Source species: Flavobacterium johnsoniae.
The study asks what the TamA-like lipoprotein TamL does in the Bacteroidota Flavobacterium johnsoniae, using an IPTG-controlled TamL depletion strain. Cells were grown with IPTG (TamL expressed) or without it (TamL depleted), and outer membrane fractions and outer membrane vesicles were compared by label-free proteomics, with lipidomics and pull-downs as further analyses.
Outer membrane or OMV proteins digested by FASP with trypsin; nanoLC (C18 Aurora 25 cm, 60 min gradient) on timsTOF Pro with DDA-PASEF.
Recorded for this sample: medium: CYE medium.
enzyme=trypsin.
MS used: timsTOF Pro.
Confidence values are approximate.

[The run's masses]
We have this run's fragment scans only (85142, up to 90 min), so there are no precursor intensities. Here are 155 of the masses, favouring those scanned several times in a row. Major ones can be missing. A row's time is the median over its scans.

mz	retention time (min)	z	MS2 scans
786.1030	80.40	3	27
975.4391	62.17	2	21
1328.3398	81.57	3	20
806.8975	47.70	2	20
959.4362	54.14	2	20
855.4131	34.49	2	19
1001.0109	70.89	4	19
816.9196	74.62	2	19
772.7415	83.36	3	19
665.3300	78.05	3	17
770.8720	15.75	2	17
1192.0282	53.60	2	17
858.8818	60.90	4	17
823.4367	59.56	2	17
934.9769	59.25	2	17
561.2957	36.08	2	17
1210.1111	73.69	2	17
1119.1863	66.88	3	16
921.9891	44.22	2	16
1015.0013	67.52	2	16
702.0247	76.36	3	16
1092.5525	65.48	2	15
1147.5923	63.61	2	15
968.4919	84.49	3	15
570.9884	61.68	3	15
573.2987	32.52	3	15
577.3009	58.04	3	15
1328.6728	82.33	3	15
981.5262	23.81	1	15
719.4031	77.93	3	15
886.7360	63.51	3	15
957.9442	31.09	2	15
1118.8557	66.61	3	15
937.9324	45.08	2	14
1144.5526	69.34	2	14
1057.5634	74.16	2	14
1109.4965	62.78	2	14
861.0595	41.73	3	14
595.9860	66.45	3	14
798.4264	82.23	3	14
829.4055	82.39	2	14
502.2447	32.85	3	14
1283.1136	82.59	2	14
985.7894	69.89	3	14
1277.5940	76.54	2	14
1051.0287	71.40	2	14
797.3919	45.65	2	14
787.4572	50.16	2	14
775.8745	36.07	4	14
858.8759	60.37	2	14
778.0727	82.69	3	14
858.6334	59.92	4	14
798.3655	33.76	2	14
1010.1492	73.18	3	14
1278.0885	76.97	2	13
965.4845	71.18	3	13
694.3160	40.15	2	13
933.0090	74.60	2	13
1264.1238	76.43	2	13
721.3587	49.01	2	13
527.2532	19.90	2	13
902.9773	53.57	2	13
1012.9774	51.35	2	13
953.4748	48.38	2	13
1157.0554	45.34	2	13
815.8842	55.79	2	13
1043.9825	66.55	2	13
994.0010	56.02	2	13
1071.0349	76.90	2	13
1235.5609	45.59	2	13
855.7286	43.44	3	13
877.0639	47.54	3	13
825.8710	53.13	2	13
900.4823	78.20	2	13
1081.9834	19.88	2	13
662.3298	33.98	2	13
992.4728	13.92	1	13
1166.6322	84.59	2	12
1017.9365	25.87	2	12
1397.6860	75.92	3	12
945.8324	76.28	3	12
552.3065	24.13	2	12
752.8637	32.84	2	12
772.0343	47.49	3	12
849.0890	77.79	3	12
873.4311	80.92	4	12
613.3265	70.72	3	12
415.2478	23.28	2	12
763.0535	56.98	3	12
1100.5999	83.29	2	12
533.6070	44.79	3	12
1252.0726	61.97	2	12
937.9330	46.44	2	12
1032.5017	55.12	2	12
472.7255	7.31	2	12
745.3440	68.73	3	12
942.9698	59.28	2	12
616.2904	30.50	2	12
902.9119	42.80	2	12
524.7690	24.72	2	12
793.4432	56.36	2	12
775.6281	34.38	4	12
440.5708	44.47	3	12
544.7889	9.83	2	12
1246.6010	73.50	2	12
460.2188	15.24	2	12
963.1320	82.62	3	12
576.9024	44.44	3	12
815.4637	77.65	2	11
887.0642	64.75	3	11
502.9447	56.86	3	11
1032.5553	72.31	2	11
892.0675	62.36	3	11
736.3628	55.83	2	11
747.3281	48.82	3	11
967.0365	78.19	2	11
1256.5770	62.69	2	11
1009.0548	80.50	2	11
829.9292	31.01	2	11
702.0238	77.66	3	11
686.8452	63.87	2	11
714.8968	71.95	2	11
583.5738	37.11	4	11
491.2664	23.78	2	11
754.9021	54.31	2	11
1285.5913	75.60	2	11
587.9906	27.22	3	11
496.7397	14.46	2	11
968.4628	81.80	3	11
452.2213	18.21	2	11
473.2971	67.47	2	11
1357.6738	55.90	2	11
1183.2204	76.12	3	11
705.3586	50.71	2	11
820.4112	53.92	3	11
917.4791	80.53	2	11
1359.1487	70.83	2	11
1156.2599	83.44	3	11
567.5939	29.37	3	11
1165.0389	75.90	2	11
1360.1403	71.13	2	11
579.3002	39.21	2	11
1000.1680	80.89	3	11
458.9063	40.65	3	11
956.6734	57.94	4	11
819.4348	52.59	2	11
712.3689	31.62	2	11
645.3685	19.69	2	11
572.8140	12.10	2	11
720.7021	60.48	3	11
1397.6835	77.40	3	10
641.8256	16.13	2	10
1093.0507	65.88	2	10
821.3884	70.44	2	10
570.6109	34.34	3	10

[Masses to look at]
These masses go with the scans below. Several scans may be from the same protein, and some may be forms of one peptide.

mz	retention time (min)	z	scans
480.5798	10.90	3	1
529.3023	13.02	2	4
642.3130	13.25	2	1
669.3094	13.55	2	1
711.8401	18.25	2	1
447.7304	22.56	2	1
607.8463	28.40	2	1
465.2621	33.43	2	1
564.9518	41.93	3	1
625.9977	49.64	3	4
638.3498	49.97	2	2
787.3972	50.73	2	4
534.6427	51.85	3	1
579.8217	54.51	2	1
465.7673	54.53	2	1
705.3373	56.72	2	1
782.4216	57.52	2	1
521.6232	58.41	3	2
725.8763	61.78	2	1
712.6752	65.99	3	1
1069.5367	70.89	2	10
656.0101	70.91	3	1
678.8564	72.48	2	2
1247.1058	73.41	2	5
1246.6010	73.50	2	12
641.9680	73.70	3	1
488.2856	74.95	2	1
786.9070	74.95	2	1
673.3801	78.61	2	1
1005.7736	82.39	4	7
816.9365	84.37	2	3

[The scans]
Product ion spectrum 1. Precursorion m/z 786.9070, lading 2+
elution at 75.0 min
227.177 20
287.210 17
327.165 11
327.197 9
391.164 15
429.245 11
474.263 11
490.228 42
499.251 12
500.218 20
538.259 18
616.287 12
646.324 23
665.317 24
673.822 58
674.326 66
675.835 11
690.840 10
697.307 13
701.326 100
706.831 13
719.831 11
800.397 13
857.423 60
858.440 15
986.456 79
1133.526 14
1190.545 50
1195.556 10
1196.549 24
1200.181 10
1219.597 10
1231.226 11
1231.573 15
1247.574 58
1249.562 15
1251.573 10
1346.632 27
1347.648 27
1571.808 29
Peaks accounted for:
| m/z | ion |
|---|---|
| 538.259 | y4 |
| 701.326 | y5 +Y |
| 800.397 | y6 +V |
| 857.423 | y7 +G |
| 986.456 | y8 +E |
| 1133.526 | y9 +F |
| 1190.545 | y10 +G |
| 1247.574 | y11 +G |
| 1346.632 | y12 +V |
| 673.822 | y12++ |
| 227.177 | b2 +LI |
| 665.317 | y12-NH3++ |
| 391.164 | internal-GGFE |
| 674.326 | y12++ M+1 |
Best match: LIVGGFEGVYEFSR - 99%
Protein: Lysine--tRNA ligase (lysS, A0A1M6S5N8)

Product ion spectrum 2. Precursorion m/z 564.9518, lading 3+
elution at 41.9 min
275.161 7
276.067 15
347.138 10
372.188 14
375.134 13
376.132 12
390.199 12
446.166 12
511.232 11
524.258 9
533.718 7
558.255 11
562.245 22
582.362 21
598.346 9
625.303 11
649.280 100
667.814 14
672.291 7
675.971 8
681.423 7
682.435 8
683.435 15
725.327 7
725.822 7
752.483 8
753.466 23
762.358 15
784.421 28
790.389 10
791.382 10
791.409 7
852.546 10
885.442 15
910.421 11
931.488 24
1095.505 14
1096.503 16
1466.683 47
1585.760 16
Peaks accounted for:
| m/z | ion |
|---|---|
| 390.199 | y4 |
| 562.245 | y6 +GD |
| 649.280 | y7 +S |
| 762.358 | y8 +L |
| 1095.505 | y11 +GEF |
| 1466.683 | y14 +NEK |
| 790.389 | y15++ +L |
| 598.346 | b5 |
| 784.421 | b7 +GE |
| 931.488 | b8 +F |
| 372.188 | y4-H2O |
| 511.232 | y10-NH3++ |
| 667.814 | y13-H2O++ |
| 725.327 | y14-NH3++ |
| 1096.503 | y11 M+1 |
Best match: LLNEKGEFLSGDDGAK - 99%
Protein: Phosphomannomutase (Fjoh_4504, A5FBA9)

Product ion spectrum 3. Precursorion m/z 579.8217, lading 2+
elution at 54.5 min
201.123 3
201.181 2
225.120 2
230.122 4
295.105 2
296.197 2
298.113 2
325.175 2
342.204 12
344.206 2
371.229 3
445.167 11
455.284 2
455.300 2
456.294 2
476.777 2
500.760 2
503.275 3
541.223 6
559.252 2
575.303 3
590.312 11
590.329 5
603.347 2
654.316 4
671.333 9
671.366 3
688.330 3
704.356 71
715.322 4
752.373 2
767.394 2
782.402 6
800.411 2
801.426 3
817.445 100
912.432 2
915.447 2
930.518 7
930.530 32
Peaks accounted for:
| m/z | ion |
|---|---|
| 503.275 | y4 |
| 590.312 | y5 +S |
| 704.356 | y6 +N |
| 817.445 | y7 +L |
| 930.530 | y8 +I |
| 342.204 | b3 +DLI |
| 455.284 | b4 +L |
| 371.229 | y3-H2O |
| 800.411 | y7-NH3 |
| 201.123 | a2 |
| 445.167 | internal-NSNE |
Best match: DLILNSNEIK - 99%
Protein: LVIVD repeat protein (Fjoh_2960, A5FFN4)

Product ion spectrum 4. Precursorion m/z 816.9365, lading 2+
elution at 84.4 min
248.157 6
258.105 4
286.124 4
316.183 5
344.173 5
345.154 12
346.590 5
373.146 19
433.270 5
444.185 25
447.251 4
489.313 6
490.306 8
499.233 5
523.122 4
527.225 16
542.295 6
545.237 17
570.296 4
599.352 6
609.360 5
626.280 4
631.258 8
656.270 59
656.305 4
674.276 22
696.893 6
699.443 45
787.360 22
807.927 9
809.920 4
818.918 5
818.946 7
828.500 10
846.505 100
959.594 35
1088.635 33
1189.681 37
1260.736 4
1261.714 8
Peaks accounted for: no ion series assigned
Best match: none found

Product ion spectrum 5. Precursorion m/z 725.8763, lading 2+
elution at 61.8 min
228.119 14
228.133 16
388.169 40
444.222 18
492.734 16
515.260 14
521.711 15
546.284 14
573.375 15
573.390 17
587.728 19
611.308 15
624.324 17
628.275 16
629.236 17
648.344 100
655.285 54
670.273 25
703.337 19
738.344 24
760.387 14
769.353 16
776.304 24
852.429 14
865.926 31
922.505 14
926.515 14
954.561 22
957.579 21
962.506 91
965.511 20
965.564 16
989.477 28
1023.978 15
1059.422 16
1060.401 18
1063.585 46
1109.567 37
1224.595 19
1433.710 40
Peaks accounted for:
| m/z | ion |
|---|---|
| 648.344 | y5 |
| 962.506 | y8 +SNL |
| 1109.567 | y9 +F |
| 228.133 | b2 +IN |
| 546.284 | y9-H2O++ |
Best match: INNFSNLPQFTR - 90%
Protein: DUF748 domain-containing protein (SAMN05444388_11123, A0A1M5T805)

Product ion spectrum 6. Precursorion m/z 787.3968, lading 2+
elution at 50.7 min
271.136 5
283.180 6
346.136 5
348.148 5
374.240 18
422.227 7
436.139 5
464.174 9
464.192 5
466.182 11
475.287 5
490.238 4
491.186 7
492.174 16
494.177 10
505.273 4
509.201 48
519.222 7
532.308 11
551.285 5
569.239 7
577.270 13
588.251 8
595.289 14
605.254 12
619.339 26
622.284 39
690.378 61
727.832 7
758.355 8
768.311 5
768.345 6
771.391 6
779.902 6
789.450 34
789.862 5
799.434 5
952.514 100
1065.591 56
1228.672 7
Peaks accounted for:
| m/z | ion |
|---|---|
| 374.240 | y4 |
| 475.287 | y5 +T |
| 532.308 | y6 +G |
| 619.339 | y7 +S |
| 690.378 | y8 +A |
| 789.450 | y9 +V |
| 952.514 | y10 +Y |
| 1065.591 | y11 +I |
| 1228.672 | y12 +Y |
| 346.136 | b4 |
| 509.201 | b5 +Y |
| 622.284 | b6 +I |
| 491.186 | b5-H2O |
| 492.174 | b5-NH3 |
| 605.254 | b6-NH3 |
| 768.311 | b7-NH3 |
Best match: SSGNYIYVASGTGGLK - 99%
Protein: LVIVD repeat protein (Fjoh_2960, A5FFN4)

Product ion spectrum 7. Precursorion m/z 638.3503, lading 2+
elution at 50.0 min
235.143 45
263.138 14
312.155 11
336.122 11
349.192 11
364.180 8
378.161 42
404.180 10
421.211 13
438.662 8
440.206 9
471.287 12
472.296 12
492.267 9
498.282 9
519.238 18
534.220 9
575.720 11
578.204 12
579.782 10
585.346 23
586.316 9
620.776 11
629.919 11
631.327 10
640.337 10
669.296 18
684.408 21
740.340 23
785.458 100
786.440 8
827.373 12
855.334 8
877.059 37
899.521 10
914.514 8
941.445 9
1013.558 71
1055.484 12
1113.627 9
Peaks accounted for:
| m/z | ion |
|---|---|
| 471.287 | y4 |
| 585.346 | y5 +N |
| 684.408 | y6 +V |
| 785.458 | y7 +T |
| 1013.558 | y9 +DL |
| 263.138 | b2 +YV |
| 378.161 | b3 +D |
| 498.282 | y9-H2O++ |
| 235.143 | a2 |
Best match: YVDLTVNPQVK - 99%
Protein: Lysine--tRNA ligase (lysS, A0A1M6S5N8)
Probably mixed in: GYDLSANNM[+15.9949]FK, 2+, precursor 638.28. Ions: y5 669.296, y6 740.340, y7 827.373, y9 1055.484

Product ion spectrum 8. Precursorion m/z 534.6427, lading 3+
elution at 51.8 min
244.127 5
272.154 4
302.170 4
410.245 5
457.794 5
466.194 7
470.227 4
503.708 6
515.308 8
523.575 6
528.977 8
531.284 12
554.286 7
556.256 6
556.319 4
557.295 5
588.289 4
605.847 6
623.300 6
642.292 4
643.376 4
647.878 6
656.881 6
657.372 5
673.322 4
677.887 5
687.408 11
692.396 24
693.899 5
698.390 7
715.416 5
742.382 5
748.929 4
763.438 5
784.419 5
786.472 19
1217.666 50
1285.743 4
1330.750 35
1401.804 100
Peaks accounted for:
| m/z | ion |
|---|---|
| 687.408 | y7 |
| 786.472 | y8 +V |
| 457.794 | y9++ +K |
| 515.308 | y10++ +D |
| 1217.666 | y12 +TS |
| 1330.750 | y13 +L |
| 1401.804 | y14 +A |
| 605.847 | b12++ |
| 677.887 | b14++ +SG |
| 656.881 | y13-H2O++ |
| 657.372 | y13-NH3++ |
| 692.396 | y14-H2O++ |
| 748.929 | y15-H2O++ |
| 528.977 | p-NH3+++ |
| 302.170 | internal-LTS |
Best match: SIALTSDKVVT[-18.0106]LSGTK - 40%; or SIALTSDKVVTLS[-18.0106]GTK - 25%; or SIALTSDKVVTLSGT[-18.0106]K - 20%
Same sequence; the site is what is uncertain.
Protein: LVIVD repeat protein (Fjoh_2960, A5FFN4)

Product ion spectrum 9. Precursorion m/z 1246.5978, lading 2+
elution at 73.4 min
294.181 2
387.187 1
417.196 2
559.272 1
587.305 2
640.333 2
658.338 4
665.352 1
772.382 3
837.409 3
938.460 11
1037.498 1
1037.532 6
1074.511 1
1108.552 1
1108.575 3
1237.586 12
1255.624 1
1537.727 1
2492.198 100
Peaks accounted for:
| m/z | ion |
|---|---|
| 294.181 | y2 +FK |
| 665.352 | y6 |
| 837.409 | y8 +GD |
| 938.460 | y9 +T |
| 1037.532 | y10 +V |
| 1108.552 | y11 +A |
| 1255.624 | y12 +F |
| 417.196 | b4 |
| 587.305 | b6 +VA |
| 658.338 | b7 +A |
| 772.382 | b8 +N |
| 1074.511 | b11 +TSN |
| 1237.586 | b12 +Y |
| 640.333 | b7-H2O |
| 1537.727 | b15-NH3 |
| 2492.198 | p |
| 387.187 | internal-TDVA |
Best match: VTTDVAANTSNYFAVTGDNGSLFK - 99%
Protein: LVIVD repeat protein (Fjoh_2960, A5FFN4)

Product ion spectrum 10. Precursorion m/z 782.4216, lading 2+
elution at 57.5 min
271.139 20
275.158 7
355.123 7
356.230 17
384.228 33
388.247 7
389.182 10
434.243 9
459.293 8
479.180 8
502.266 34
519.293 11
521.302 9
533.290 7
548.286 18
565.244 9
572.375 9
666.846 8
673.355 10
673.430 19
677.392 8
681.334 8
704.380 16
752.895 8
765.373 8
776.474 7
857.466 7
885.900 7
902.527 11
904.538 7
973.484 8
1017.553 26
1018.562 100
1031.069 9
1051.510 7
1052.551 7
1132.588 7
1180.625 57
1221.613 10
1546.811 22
Peaks accounted for:
| m/z | ion |
|---|---|
| 459.293 | y4 |
| 572.375 | y5 +L |
| 673.430 | y6 +T |
| 902.527 | y8 +QT |
| 1017.553 | y9 +N[+0.9840] |
| 1180.625 | y10 +Y |
| 704.380 | y12++ +NI |
| 271.139 | b3 +GVN |
| 384.228 | b4 +I |
| 356.230 | a4 |
Best match: GVNIYN[+0.9840]QTTLALQK - 95%
Protein: LVIVD repeat protein (Fjoh_2960, A5FFN4)

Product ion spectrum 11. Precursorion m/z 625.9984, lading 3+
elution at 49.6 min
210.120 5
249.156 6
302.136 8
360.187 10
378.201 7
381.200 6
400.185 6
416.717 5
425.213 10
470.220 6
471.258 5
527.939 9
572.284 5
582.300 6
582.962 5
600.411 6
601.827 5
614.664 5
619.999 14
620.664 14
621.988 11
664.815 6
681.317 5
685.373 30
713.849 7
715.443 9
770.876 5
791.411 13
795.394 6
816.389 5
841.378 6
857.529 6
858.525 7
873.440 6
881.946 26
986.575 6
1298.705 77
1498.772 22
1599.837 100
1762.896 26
Peaks accounted for:
| m/z | ion |
|---|---|
| 600.411 | y5 |
| 715.443 | y6 +D |
| 857.529 | y8 +AA |
| 986.575 | y9 +E |
| 1298.705 | y12 +PSQ |
| 685.373 | y13++ +A |
| 1498.772 | y14 +E |
| 1599.837 | y15 +T |
| 1762.896 | y16 +Y |
| 881.946 | y16++ |
| 378.201 | b3 +IYT |
| 791.411 | y15-H2O++ |
| 873.440 | y16-NH3++ |
| 360.187 | b3-H2O |
| 249.156 | a2 |
| 619.999 | p-H2O+++ |
| 302.136 | internal-TEA |
| 400.185 | internal-QEAA |
Best match: IYTEAPSQEAADKLALR - 99%
Protein: Phosphomannomutase (Fjoh_4504, A5FBA9)

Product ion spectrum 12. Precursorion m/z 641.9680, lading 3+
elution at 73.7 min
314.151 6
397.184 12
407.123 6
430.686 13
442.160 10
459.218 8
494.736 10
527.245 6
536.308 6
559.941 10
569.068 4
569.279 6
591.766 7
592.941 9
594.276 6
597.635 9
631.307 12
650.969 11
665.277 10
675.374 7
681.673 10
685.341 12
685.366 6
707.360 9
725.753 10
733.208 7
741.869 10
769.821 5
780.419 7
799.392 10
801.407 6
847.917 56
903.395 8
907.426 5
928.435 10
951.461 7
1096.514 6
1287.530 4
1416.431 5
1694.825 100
Peaks accounted for:
| m/z | ion |
|---|---|
| 594.276 | y5 |
| 707.360 | y6 +L |
| 685.341 | y11++ |
| 741.869 | y12++ +L |
| 799.392 | y13++ +D |
| 1694.825 | y14 +P |
| 847.917 | y14++ |
| 442.160 | b4 |
Best match: DNPDLTERFELMVC[+57.0215]GK - 90%
Protein: Lysine--tRNA ligase (lysS, A0A1M6S5N8)

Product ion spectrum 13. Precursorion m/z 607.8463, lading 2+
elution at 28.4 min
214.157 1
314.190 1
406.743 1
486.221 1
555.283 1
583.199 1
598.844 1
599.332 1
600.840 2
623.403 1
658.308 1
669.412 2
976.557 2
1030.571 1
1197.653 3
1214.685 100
Peaks accounted for:
| m/z | ion |
|---|---|
| 1030.571 | y8 |
| 658.308 | b6 |
| 314.190 | y2-NH3 |
| 669.412 | y5-NH3 |
| 598.844 | p-H2O++ |
| 599.332 | p-NH3++ |
| 1214.685 | p |
Best match: ALSEQEIIRR - 60%
Protein: Lysine--tRNA ligase (lysS, A0A1M6S5N8), if the peptide is right

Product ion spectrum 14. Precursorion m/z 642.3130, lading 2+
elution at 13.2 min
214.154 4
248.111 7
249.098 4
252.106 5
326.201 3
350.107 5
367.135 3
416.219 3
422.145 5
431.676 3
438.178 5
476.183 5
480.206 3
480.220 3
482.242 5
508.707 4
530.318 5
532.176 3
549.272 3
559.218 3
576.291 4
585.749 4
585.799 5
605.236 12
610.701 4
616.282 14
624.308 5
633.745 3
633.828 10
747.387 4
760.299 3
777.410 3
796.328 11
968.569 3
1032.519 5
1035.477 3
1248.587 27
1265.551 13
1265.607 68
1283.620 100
Peaks accounted for:
| m/z | ion |
|---|---|
| 747.387 | y6 |
| 1032.519 | y9 +DAV |
| 252.106 | b2 +NH |
| 367.135 | b3 +D |
| 576.291 | y10-H2O++ |
| 350.107 | b3-NH3 |
| 1283.620 | p |
Best match: NHDAVEETQLK - 90%
Protein: Amino acid permease-associated region (Fjoh_3147, A5FF61)

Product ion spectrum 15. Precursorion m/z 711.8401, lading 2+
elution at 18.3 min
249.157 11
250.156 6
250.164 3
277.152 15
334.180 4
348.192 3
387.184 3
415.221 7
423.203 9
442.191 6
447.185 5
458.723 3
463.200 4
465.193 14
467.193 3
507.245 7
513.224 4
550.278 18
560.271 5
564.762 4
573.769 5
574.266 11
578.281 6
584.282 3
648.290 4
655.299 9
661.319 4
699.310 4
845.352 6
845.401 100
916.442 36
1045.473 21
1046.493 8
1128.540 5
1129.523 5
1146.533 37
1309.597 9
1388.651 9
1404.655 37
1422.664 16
Compared with scan 11, this peptide measures about 453.31 Da lighter. Shifted by that mass, divided by the ion's charge: scan 11's y12 to 845.401 (y8 here), y13++ to 458.723 (y9++ here), y14 to 1045.473 (y10 here), y15 to 1146.533 (y11 here), y16 to 1309.597 (y12 here).
Peaks accounted for:
| m/z | ion |
|---|---|
| 661.319 | y6 |
| 845.401 | y8 +PS |
| 423.203 | y8++ |
| 916.442 | y9 +A |
| 458.723 | y9++ |
| 1045.473 | y10 +E |
| 1146.533 | y11 +T |
| 573.769 | y11++ |
| 1309.597 | y12 +Y |
| 655.299 | y12++ |
| 277.152 | b2 +IY |
| 507.245 | b4 +TE |
| 578.281 | b5 +A |
| 387.184 | y4-NH3 |
| 564.762 | y11-H2O++ |
| 560.271 | b5-H2O |
| 249.157 | a2 |
| 442.191 | internal-PSQE |
Best match: IYTEAPSQEAADK - 99%
Protein: Phosphomannomutase (Fjoh_4504, A5FBA9)

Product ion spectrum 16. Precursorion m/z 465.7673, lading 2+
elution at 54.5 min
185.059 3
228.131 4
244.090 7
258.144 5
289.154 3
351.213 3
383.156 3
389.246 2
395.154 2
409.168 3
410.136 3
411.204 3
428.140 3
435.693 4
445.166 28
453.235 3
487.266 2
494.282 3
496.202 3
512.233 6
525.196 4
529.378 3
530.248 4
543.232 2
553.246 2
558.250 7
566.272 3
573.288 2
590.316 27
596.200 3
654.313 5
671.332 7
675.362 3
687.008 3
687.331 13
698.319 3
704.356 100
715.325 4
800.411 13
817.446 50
Against scan 3, the neutral mass is about 228.11 Da lighter. Recurring here: scan 3's y5, y6 and y7.
Peaks accounted for:
| m/z | ion |
|---|---|
| 389.246 | y3 +EIK |
| 590.316 | y5 +SN |
| 704.356 | y6 +N |
| 817.446 | y7 +L |
| 671.332 | b6 |
| 573.288 | y5-NH3 |
| 687.331 | y6-NH3 |
| 800.411 | y7-NH3 |
| 654.313 | b6-NH3 |
| 445.166 | internal-NSNE |
Best match: ILNSNEIK - 99%
Protein: LVIVD repeat protein (Fjoh_2960, A5FFN4)

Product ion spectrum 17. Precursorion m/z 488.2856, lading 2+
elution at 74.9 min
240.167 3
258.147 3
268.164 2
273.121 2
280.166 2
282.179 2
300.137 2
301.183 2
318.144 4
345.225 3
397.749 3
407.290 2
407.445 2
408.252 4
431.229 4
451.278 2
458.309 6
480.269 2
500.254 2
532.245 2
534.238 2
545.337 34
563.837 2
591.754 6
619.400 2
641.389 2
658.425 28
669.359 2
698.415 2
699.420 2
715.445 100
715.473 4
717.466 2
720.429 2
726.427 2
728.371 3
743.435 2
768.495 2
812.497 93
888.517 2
Peaks accounted for: no ion series assigned
Best match: no peptide assigned

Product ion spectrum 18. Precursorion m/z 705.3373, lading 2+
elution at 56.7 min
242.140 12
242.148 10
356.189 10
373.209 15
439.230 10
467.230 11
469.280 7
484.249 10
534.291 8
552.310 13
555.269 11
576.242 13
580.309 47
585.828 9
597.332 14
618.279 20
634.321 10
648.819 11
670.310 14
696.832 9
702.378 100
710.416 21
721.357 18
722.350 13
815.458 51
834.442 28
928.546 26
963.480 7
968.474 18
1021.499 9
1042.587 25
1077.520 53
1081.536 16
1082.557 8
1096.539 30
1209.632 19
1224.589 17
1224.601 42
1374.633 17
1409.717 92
Peaks accounted for:
| m/z | ion |
|---|---|
| 373.209 | y3 +PEK |
| 634.321 | y5 +FN |
| 721.357 | y6 +S |
| 834.442 | y7 +L |
| 963.480 | y8 +E |
| 1077.520 | y10 +GG |
| 1224.589 | y11 +F |
| 576.242 | b6 |
| 696.832 | p-NH3++ |
Best match: GQFGGELSFNPEK - 99%
Protein: Uncharacterized protein (SAMN05444388_102620, A0A1M5JN60)

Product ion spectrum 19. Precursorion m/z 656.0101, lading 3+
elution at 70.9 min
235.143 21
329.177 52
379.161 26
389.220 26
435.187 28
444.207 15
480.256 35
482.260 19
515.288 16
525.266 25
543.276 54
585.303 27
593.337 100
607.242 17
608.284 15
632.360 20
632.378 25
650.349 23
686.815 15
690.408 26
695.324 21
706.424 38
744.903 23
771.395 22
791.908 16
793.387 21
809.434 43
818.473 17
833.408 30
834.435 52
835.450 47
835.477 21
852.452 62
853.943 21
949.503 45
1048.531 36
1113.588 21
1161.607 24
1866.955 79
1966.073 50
Peaks accounted for:
| m/z | ion |
|---|---|
| 632.378 | y5 |
| 834.435 | y7 +SD |
| 1048.531 | y9 +DV |
| 1161.607 | y10 +I |
| 744.903 | y13++ +IDV |
| 852.452 | y16++ +SGA |
| 1866.955 | y17 +Y |
| 235.143 | a2 |
| 379.161 | internal-YSGA |
| 389.220 | internal-PYK |
Best match: VYSGAIDVIDVSDPYKPK - 90%
Protein: LVIVD repeat protein (Fjoh_2960, A5FFN4)

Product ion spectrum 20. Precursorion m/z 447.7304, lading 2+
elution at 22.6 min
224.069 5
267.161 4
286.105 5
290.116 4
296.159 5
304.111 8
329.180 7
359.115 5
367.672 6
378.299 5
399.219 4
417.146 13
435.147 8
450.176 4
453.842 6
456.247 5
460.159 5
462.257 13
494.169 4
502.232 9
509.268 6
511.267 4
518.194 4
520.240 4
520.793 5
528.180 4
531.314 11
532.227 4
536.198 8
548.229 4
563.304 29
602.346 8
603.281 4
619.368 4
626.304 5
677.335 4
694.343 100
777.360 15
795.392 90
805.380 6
Peaks accounted for:
| m/z | ion |
|---|---|
| 462.257 | y4 |
| 563.304 | y5 +T |
| 694.343 | y6 +M |
| 795.392 | y7 +T |
| 286.105 | internal-TDS-H2O |
| 304.111 | internal-TDS |
Best match: VTMTDSIK - 90%
Protein: Lysine--tRNA ligase (lysS, A0A1M6S5N8)

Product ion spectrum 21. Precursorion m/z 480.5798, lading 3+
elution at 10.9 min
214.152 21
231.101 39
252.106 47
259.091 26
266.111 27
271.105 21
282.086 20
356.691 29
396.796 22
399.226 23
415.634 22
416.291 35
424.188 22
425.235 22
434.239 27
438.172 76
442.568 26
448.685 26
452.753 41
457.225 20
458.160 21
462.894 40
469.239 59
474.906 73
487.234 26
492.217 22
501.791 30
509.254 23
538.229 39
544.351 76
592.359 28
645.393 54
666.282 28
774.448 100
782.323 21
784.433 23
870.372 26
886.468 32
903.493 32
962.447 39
Peaks accounted for:
| m/z | ion |
|---|---|
| 416.291 | y3 +LKR |
| 544.351 | y4 +Q |
| 645.393 | y5 +T |
| 774.448 | y6 +E |
| 903.493 | y7 +E |
| 501.791 | y8++ +V |
| 252.106 | b2 +NH |
| 438.172 | b4 +DA |
| 666.282 | b6 +VE |
| 448.685 | b8++ +ET |
| 886.468 | y7-NH3 |
| 474.906 | p-NH3+++ |
| 259.091 | internal-EE |
Best match: NHDAVEETQLKR - 99%
Protein: Amino acid permease-associated region (Fjoh_3147, A5FF61)

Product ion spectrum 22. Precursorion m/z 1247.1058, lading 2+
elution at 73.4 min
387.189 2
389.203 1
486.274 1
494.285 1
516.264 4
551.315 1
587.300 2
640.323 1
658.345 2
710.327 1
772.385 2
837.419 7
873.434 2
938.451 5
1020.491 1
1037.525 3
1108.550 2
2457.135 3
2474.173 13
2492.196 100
Peaks accounted for:
| m/z | ion |
|---|---|
| 551.315 | y5 |
| 837.419 | y8 +GDN |
| 938.451 | y9 +T |
| 1037.525 | y10 +V |
| 1108.550 | y11 +A |
| 516.264 | b5 |
| 587.300 | b6 +A |
| 658.345 | b7 +A |
| 772.385 | b8 +N |
| 873.434 | b9 +T |
| 1020.491 | y10-NH3 |
| 640.323 | b7-H2O |
| 2492.196 | p |
| 387.189 | internal-TDVA |
Best match: VTTDVAANTSNYFAVTGDNGSLFK via the M+1 peak - 90%
Protein: LVIVD repeat protein (Fjoh_2960, A5FFN4)

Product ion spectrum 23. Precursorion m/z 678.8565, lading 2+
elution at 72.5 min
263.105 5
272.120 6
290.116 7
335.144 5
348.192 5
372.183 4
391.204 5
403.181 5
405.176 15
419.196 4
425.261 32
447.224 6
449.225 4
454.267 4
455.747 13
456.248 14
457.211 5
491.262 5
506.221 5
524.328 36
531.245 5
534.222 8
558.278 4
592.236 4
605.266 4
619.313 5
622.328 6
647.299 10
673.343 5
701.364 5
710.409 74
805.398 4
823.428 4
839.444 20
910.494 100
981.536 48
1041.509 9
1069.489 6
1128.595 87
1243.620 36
Peaks accounted for:
| m/z | ion |
|---|---|
| 425.261 | y3 +HLR |
| 524.328 | y4 +V |
| 710.409 | y5 +W |
| 839.444 | y6 +E |
| 910.494 | y7 +A |
| 455.747 | y7++ |
| 981.536 | y8 +A |
| 491.262 | y8++ |
| 1128.595 | y9 +F |
| 1243.620 | y10 +D |
| 447.224 | b4 |
| 647.299 | b6 +AE |
| 1069.489 | b9 +WVH |
| 348.192 | a3 |
| 1041.509 | a9 |
| 405.176 | internal-DFAA |
| 456.248 | y7++ M+1 |
Best match: IDFAAEWVHLR - 99%
Protein: Phosphomannomutase (Fjoh_4504, A5FBA9)

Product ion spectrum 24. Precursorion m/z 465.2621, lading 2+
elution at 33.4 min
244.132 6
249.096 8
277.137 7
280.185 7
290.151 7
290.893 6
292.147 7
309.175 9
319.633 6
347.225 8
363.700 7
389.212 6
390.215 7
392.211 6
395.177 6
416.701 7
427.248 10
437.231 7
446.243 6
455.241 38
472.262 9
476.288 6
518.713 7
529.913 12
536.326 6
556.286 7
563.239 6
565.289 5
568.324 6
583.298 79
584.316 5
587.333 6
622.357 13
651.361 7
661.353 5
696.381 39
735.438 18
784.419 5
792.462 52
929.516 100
Peaks accounted for:
| m/z | ion |
|---|---|
| 347.225 | y3 +ISK |
| 622.357 | y5 +FQ |
| 735.438 | y6 +I |
| 792.462 | y7 +G |
| 455.241 | b4 |
| 583.298 | b5 +Q |
| 292.147 | b5++ |
| 696.381 | b6 +I |
| 392.211 | b7++ +S |
| 437.231 | b4-H2O |
| 565.289 | b5-H2O |
| 427.248 | a4 |
| 929.516 | p |
Best match: HGIFQISK - 99%
Protein: Uncharacterized protein (SAMN05444388_102620, A0A1M5JN60)

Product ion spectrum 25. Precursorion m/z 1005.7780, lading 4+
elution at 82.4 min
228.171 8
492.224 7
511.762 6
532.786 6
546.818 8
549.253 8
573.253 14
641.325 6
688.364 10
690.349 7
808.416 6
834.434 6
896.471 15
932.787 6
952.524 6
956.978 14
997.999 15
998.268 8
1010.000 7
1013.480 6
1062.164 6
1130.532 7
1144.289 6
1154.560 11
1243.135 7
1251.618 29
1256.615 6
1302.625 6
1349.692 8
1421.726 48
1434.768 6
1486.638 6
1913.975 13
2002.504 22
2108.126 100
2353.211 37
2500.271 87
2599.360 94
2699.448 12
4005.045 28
Peaks accounted for:
| m/z | ion |
|---|---|
| 2108.126 | y19 |
| 2353.211 | y21 +NM |
| 2500.271 | y22 +F |
| 2599.360 | y23 +V |
| 1349.692 | y24++ +V |
| 573.253 | b5 |
| 896.471 | b8 +PLL |
| 1154.560 | b11 +GSN |
| 1251.618 | b12 +P |
| 1421.726 | b14 +AV |
| 834.434 | b16++ +VF |
| 956.978 | b18++ +NM |
| 511.762 | b10-H2O++ |
| 492.224 | internal-VFNM |
Best match: DVDKDPLLGSNPAVVFNMPLSSGLLTDKLTTNYLESR - 90%
Protein: LVIVD repeat protein (Fjoh_2960, A5FFN4)

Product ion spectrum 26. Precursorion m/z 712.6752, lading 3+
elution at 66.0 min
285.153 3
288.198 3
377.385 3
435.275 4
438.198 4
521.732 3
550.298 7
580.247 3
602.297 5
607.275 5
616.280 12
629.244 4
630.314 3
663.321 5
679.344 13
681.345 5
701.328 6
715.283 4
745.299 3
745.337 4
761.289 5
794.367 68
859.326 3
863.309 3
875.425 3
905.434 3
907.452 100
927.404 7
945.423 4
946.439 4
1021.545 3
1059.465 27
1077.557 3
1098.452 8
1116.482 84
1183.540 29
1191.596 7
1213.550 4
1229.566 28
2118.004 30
Peaks accounted for:
| m/z | ion |
|---|---|
| 288.198 | y2 +LR |
| 435.275 | y3 +F |
| 550.298 | y4 +D |
| 679.344 | y5 +E |
| 794.367 | y6 +D |
| 907.452 | y7 +I |
| 1077.557 | y9 +GI |
| 1191.596 | y10 +N |
| 630.314 | b6 |
| 745.337 | b7 +D |
| 945.423 | b9 +EA |
| 1059.465 | b10 +N |
| 1116.482 | b11 +G |
| 1229.566 | b12 +I |
| 927.404 | b9-H2O |
| 1098.452 | b11-H2O |
| 663.321 | b13-NH3++ |
Best match: LSEKGDDEANGIIDEDFLR - 99%
Protein: Lysine--tRNA ligase (lysS, A0A1M6S5N8)

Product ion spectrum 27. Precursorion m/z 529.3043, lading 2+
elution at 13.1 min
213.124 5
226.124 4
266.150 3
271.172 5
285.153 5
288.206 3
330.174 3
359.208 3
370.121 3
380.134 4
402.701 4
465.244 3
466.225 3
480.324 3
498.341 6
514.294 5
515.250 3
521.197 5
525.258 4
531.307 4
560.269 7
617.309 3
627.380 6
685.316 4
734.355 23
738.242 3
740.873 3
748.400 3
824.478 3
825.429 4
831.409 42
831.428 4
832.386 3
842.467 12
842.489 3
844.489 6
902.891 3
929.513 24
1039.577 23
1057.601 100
Peaks accounted for:
| m/z | ion |
|---|---|
| 288.206 | y2 +IR |
| 498.341 | y4 +PI |
| 627.380 | y5 +E |
| 842.467 | y7 +NT |
| 929.513 | y8 +S |
| 330.174 | b3 +KSN |
| 560.269 | b5 +TE |
| 271.172 | y2-NH3 |
| 824.478 | y7-H2O |
| 1057.601 | p |
Best match: KSNTEPIIR - 99%
Protein: Phosphomannomutase (Fjoh_4504, A5FBA9)

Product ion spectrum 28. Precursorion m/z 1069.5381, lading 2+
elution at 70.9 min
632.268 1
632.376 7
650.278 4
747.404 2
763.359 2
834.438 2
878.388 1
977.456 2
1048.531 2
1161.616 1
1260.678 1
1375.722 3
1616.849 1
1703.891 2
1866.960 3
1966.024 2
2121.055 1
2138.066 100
Relative to scan 19, this peptide measures about 172.05 Da heavier. Shared peaks include that scan's y5, y7, y9, y10 and y17.
Peaks accounted for:
| m/z | ion |
|---|---|
| 632.376 | y5 |
| 747.404 | y6 +D |
| 834.438 | y7 +S |
| 1048.531 | y9 +DV |
| 1161.616 | y10 +I |
| 1260.678 | y11 +V |
| 1375.722 | y12 +D |
| 1616.849 | y15 +GAI |
| 1703.891 | y16 +S |
| 1866.960 | y17 +Y |
| 1966.024 | y18 +V |
| 650.278 | b7 |
| 763.359 | b8 +I |
| 878.388 | b9 +D |
| 977.456 | b10 +V |
| 632.268 | b7-H2O |
| 2138.066 | p |
Best match: GDVYSGAIDVIDVSDPYKPK - 99%
Protein: LVIVD repeat protein (Fjoh_2960, A5FFN4)

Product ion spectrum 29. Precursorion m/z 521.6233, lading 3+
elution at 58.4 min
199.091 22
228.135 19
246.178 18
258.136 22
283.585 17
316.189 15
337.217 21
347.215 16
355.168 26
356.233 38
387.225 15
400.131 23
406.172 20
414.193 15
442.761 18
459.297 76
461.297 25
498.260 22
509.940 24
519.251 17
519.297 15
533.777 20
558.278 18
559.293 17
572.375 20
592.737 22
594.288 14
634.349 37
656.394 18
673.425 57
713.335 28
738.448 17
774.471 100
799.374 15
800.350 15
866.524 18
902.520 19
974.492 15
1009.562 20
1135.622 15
Compared with scan 10, this peptide measures about 0.98 Da lighter. Shared peaks include that scan's y4, y5, y6 and y8.
Peaks accounted for:
| m/z | ion |
|---|---|
| 459.297 | y4 |
| 572.375 | y5 +L |
| 673.425 | y6 +T |
| 337.217 | y6++ |
| 774.471 | y7 +T |
| 902.520 | y8 +Q |
| 656.394 | y6-NH3 |
| 442.761 | y8-H2O++ |
| 316.189 | internal-TTL |
| 387.225 | internal-TTLA |
| 406.172 | internal-YNQ |
Best match: GVNIYNQTTLALQK - 90%
Protein: LVIVD repeat protein (Fjoh_2960, A5FFN4)

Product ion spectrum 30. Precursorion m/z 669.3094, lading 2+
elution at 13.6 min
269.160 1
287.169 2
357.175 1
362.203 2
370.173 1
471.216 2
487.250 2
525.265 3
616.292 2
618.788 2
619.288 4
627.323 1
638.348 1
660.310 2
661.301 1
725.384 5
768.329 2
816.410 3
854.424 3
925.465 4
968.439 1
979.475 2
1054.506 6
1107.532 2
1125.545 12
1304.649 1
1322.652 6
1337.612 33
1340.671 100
Peaks accounted for:
| m/z | ion |
|---|---|
| 768.329 | y7 |
| 968.439 | y9 +TV |
| 618.788 | y12++ +PGN |
| 370.173 | b4 |
| 471.216 | b5 +T |
| 660.310 | p-H2O++ |
| 1337.612 | p |
Best match: TPGNTVSNMSSSR - 90%
Protein: Phosphomannomutase (Fjoh_4504, A5FBA9)

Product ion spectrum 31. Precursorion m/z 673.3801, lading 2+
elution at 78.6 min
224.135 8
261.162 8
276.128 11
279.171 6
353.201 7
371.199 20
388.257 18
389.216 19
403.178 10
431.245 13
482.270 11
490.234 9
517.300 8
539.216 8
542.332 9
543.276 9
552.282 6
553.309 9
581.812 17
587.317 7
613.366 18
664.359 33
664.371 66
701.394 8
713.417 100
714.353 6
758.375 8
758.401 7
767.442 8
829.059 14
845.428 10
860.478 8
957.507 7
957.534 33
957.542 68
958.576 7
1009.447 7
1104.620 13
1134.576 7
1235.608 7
Peaks accounted for: no ion series assigned
Best match: unassigned

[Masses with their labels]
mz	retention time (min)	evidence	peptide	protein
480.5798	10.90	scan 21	NHDAVEETQLKR	Amino acid permease-associated region (A5FF61)
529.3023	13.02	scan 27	KSNTEPIIR	Phosphomannomutase (A5FBA9)
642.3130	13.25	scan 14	NHDAVEETQLK	Amino acid permease-associated region (A5FF61)
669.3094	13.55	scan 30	TPGNTVSNMSSSR	Phosphomannomutase (A5FBA9)
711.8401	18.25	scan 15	IYTEAPSQEAADK	Phosphomannomutase (A5FBA9)
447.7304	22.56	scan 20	VTMTDSIK	lysS
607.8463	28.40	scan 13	ALSEQEIIRR (uncertain)	lysS, if the peptide is right
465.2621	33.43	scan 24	HGIFQISK	Uncharacterized protein (A0A1M5JN60)
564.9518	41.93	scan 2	LLNEKGEFLSGDDGAK	Phosphomannomutase (A5FBA9)
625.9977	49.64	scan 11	IYTEAPSQEAADKLALR	Phosphomannomutase (A5FBA9)
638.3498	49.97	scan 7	YVDLTVNPQVK	lysS
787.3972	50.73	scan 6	SSGNYIYVASGTGGLK	LVIVD repeat protein (A5FFN4)
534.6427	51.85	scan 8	SIALTSDKVVT[-18.0106]LSGTK (site uncertain)	LVIVD repeat protein (A5FFN4)
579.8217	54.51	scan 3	DLILNSNEIK	LVIVD repeat protein (A5FFN4)
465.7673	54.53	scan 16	ILNSNEIK	LVIVD repeat protein (A5FFN4)
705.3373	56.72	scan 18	GQFGGELSFNPEK	Uncharacterized protein (A0A1M5JN60)
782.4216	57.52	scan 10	GVNIYN[+0.9840]QTTLALQK	LVIVD repeat protein (A5FFN4)
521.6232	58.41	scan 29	GVNIYNQTTLALQK	LVIVD repeat protein (A5FFN4)
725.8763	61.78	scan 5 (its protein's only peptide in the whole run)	INNFSNLPQFTR	DUF748 domain-containing protein (A0A1M5T805) (rests on one peptide)
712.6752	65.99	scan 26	LSEKGDDEANGIIDEDFLR	lysS
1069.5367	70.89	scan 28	GDVYSGAIDVIDVSDPYKPK	LVIVD repeat protein (A5FFN4)
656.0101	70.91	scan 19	VYSGAIDVIDVSDPYKPK	LVIVD repeat protein (A5FFN4)
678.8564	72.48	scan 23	IDFAAEWVHLR	Phosphomannomutase (A5FBA9)
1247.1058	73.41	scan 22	VTTDVAANTSNYFAVTGDNGSLFK via the M+1 peak	LVIVD repeat protein (A5FFN4)
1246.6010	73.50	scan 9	VTTDVAANTSNYFAVTGDNGSLFK	LVIVD repeat protein (A5FFN4)
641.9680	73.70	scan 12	DNPDLTERFELMVC[+57.0215]GK	lysS
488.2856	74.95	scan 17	unassigned	-
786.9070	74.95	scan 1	LIVGGFEGVYEFSR	lysS
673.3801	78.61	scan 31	unassigned	-
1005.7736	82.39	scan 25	DVDKDPLLGSNPAVVFNMPLSSGLLTDKLTTNYLESR	LVIVD repeat protein (A5FFN4)
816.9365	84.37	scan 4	unassigned	-

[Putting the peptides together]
- Scans 1, 7, 12, 20 and 26: 5 peptides of Lysine--tRNA ligase (lysS, A0A1M6S5N8). These scans cover residues 165-175, 241-254, 321-328, 398-413 and 438-456 of its 567 residues. Scan 13 may belong here too.
- Scans 2, 11, 15, 23, 27 and 30: 6 peptides of Phosphomannomutase (Fjoh_4504, A5FBA9). These scans cover residues 117-132, 283-295 and 415-451 of its 462 residues.
- Scans 3, 6, 8, 9, 10, 16, 19, 22, 25, 28 and 29: 9 peptides of LVIVD repeat protein (Fjoh_2960, A5FFN4). These scans cover residues 113-132, 161-221, 240-269, 370-385 and 410-419 of its 540 residues.
- Scans 14 and 21: 2 peptides of Amino acid permease-associated region (Fjoh_3147, A5FF61). These scans cover residues 4-15 of its 474 residues.
- Scans 18 and 24: 2 peptides of Uncharacterized protein (SAMN05444388_102620, A0A1M5JN60). These scans cover residues 99-106 and 134-146 of its 168 residues.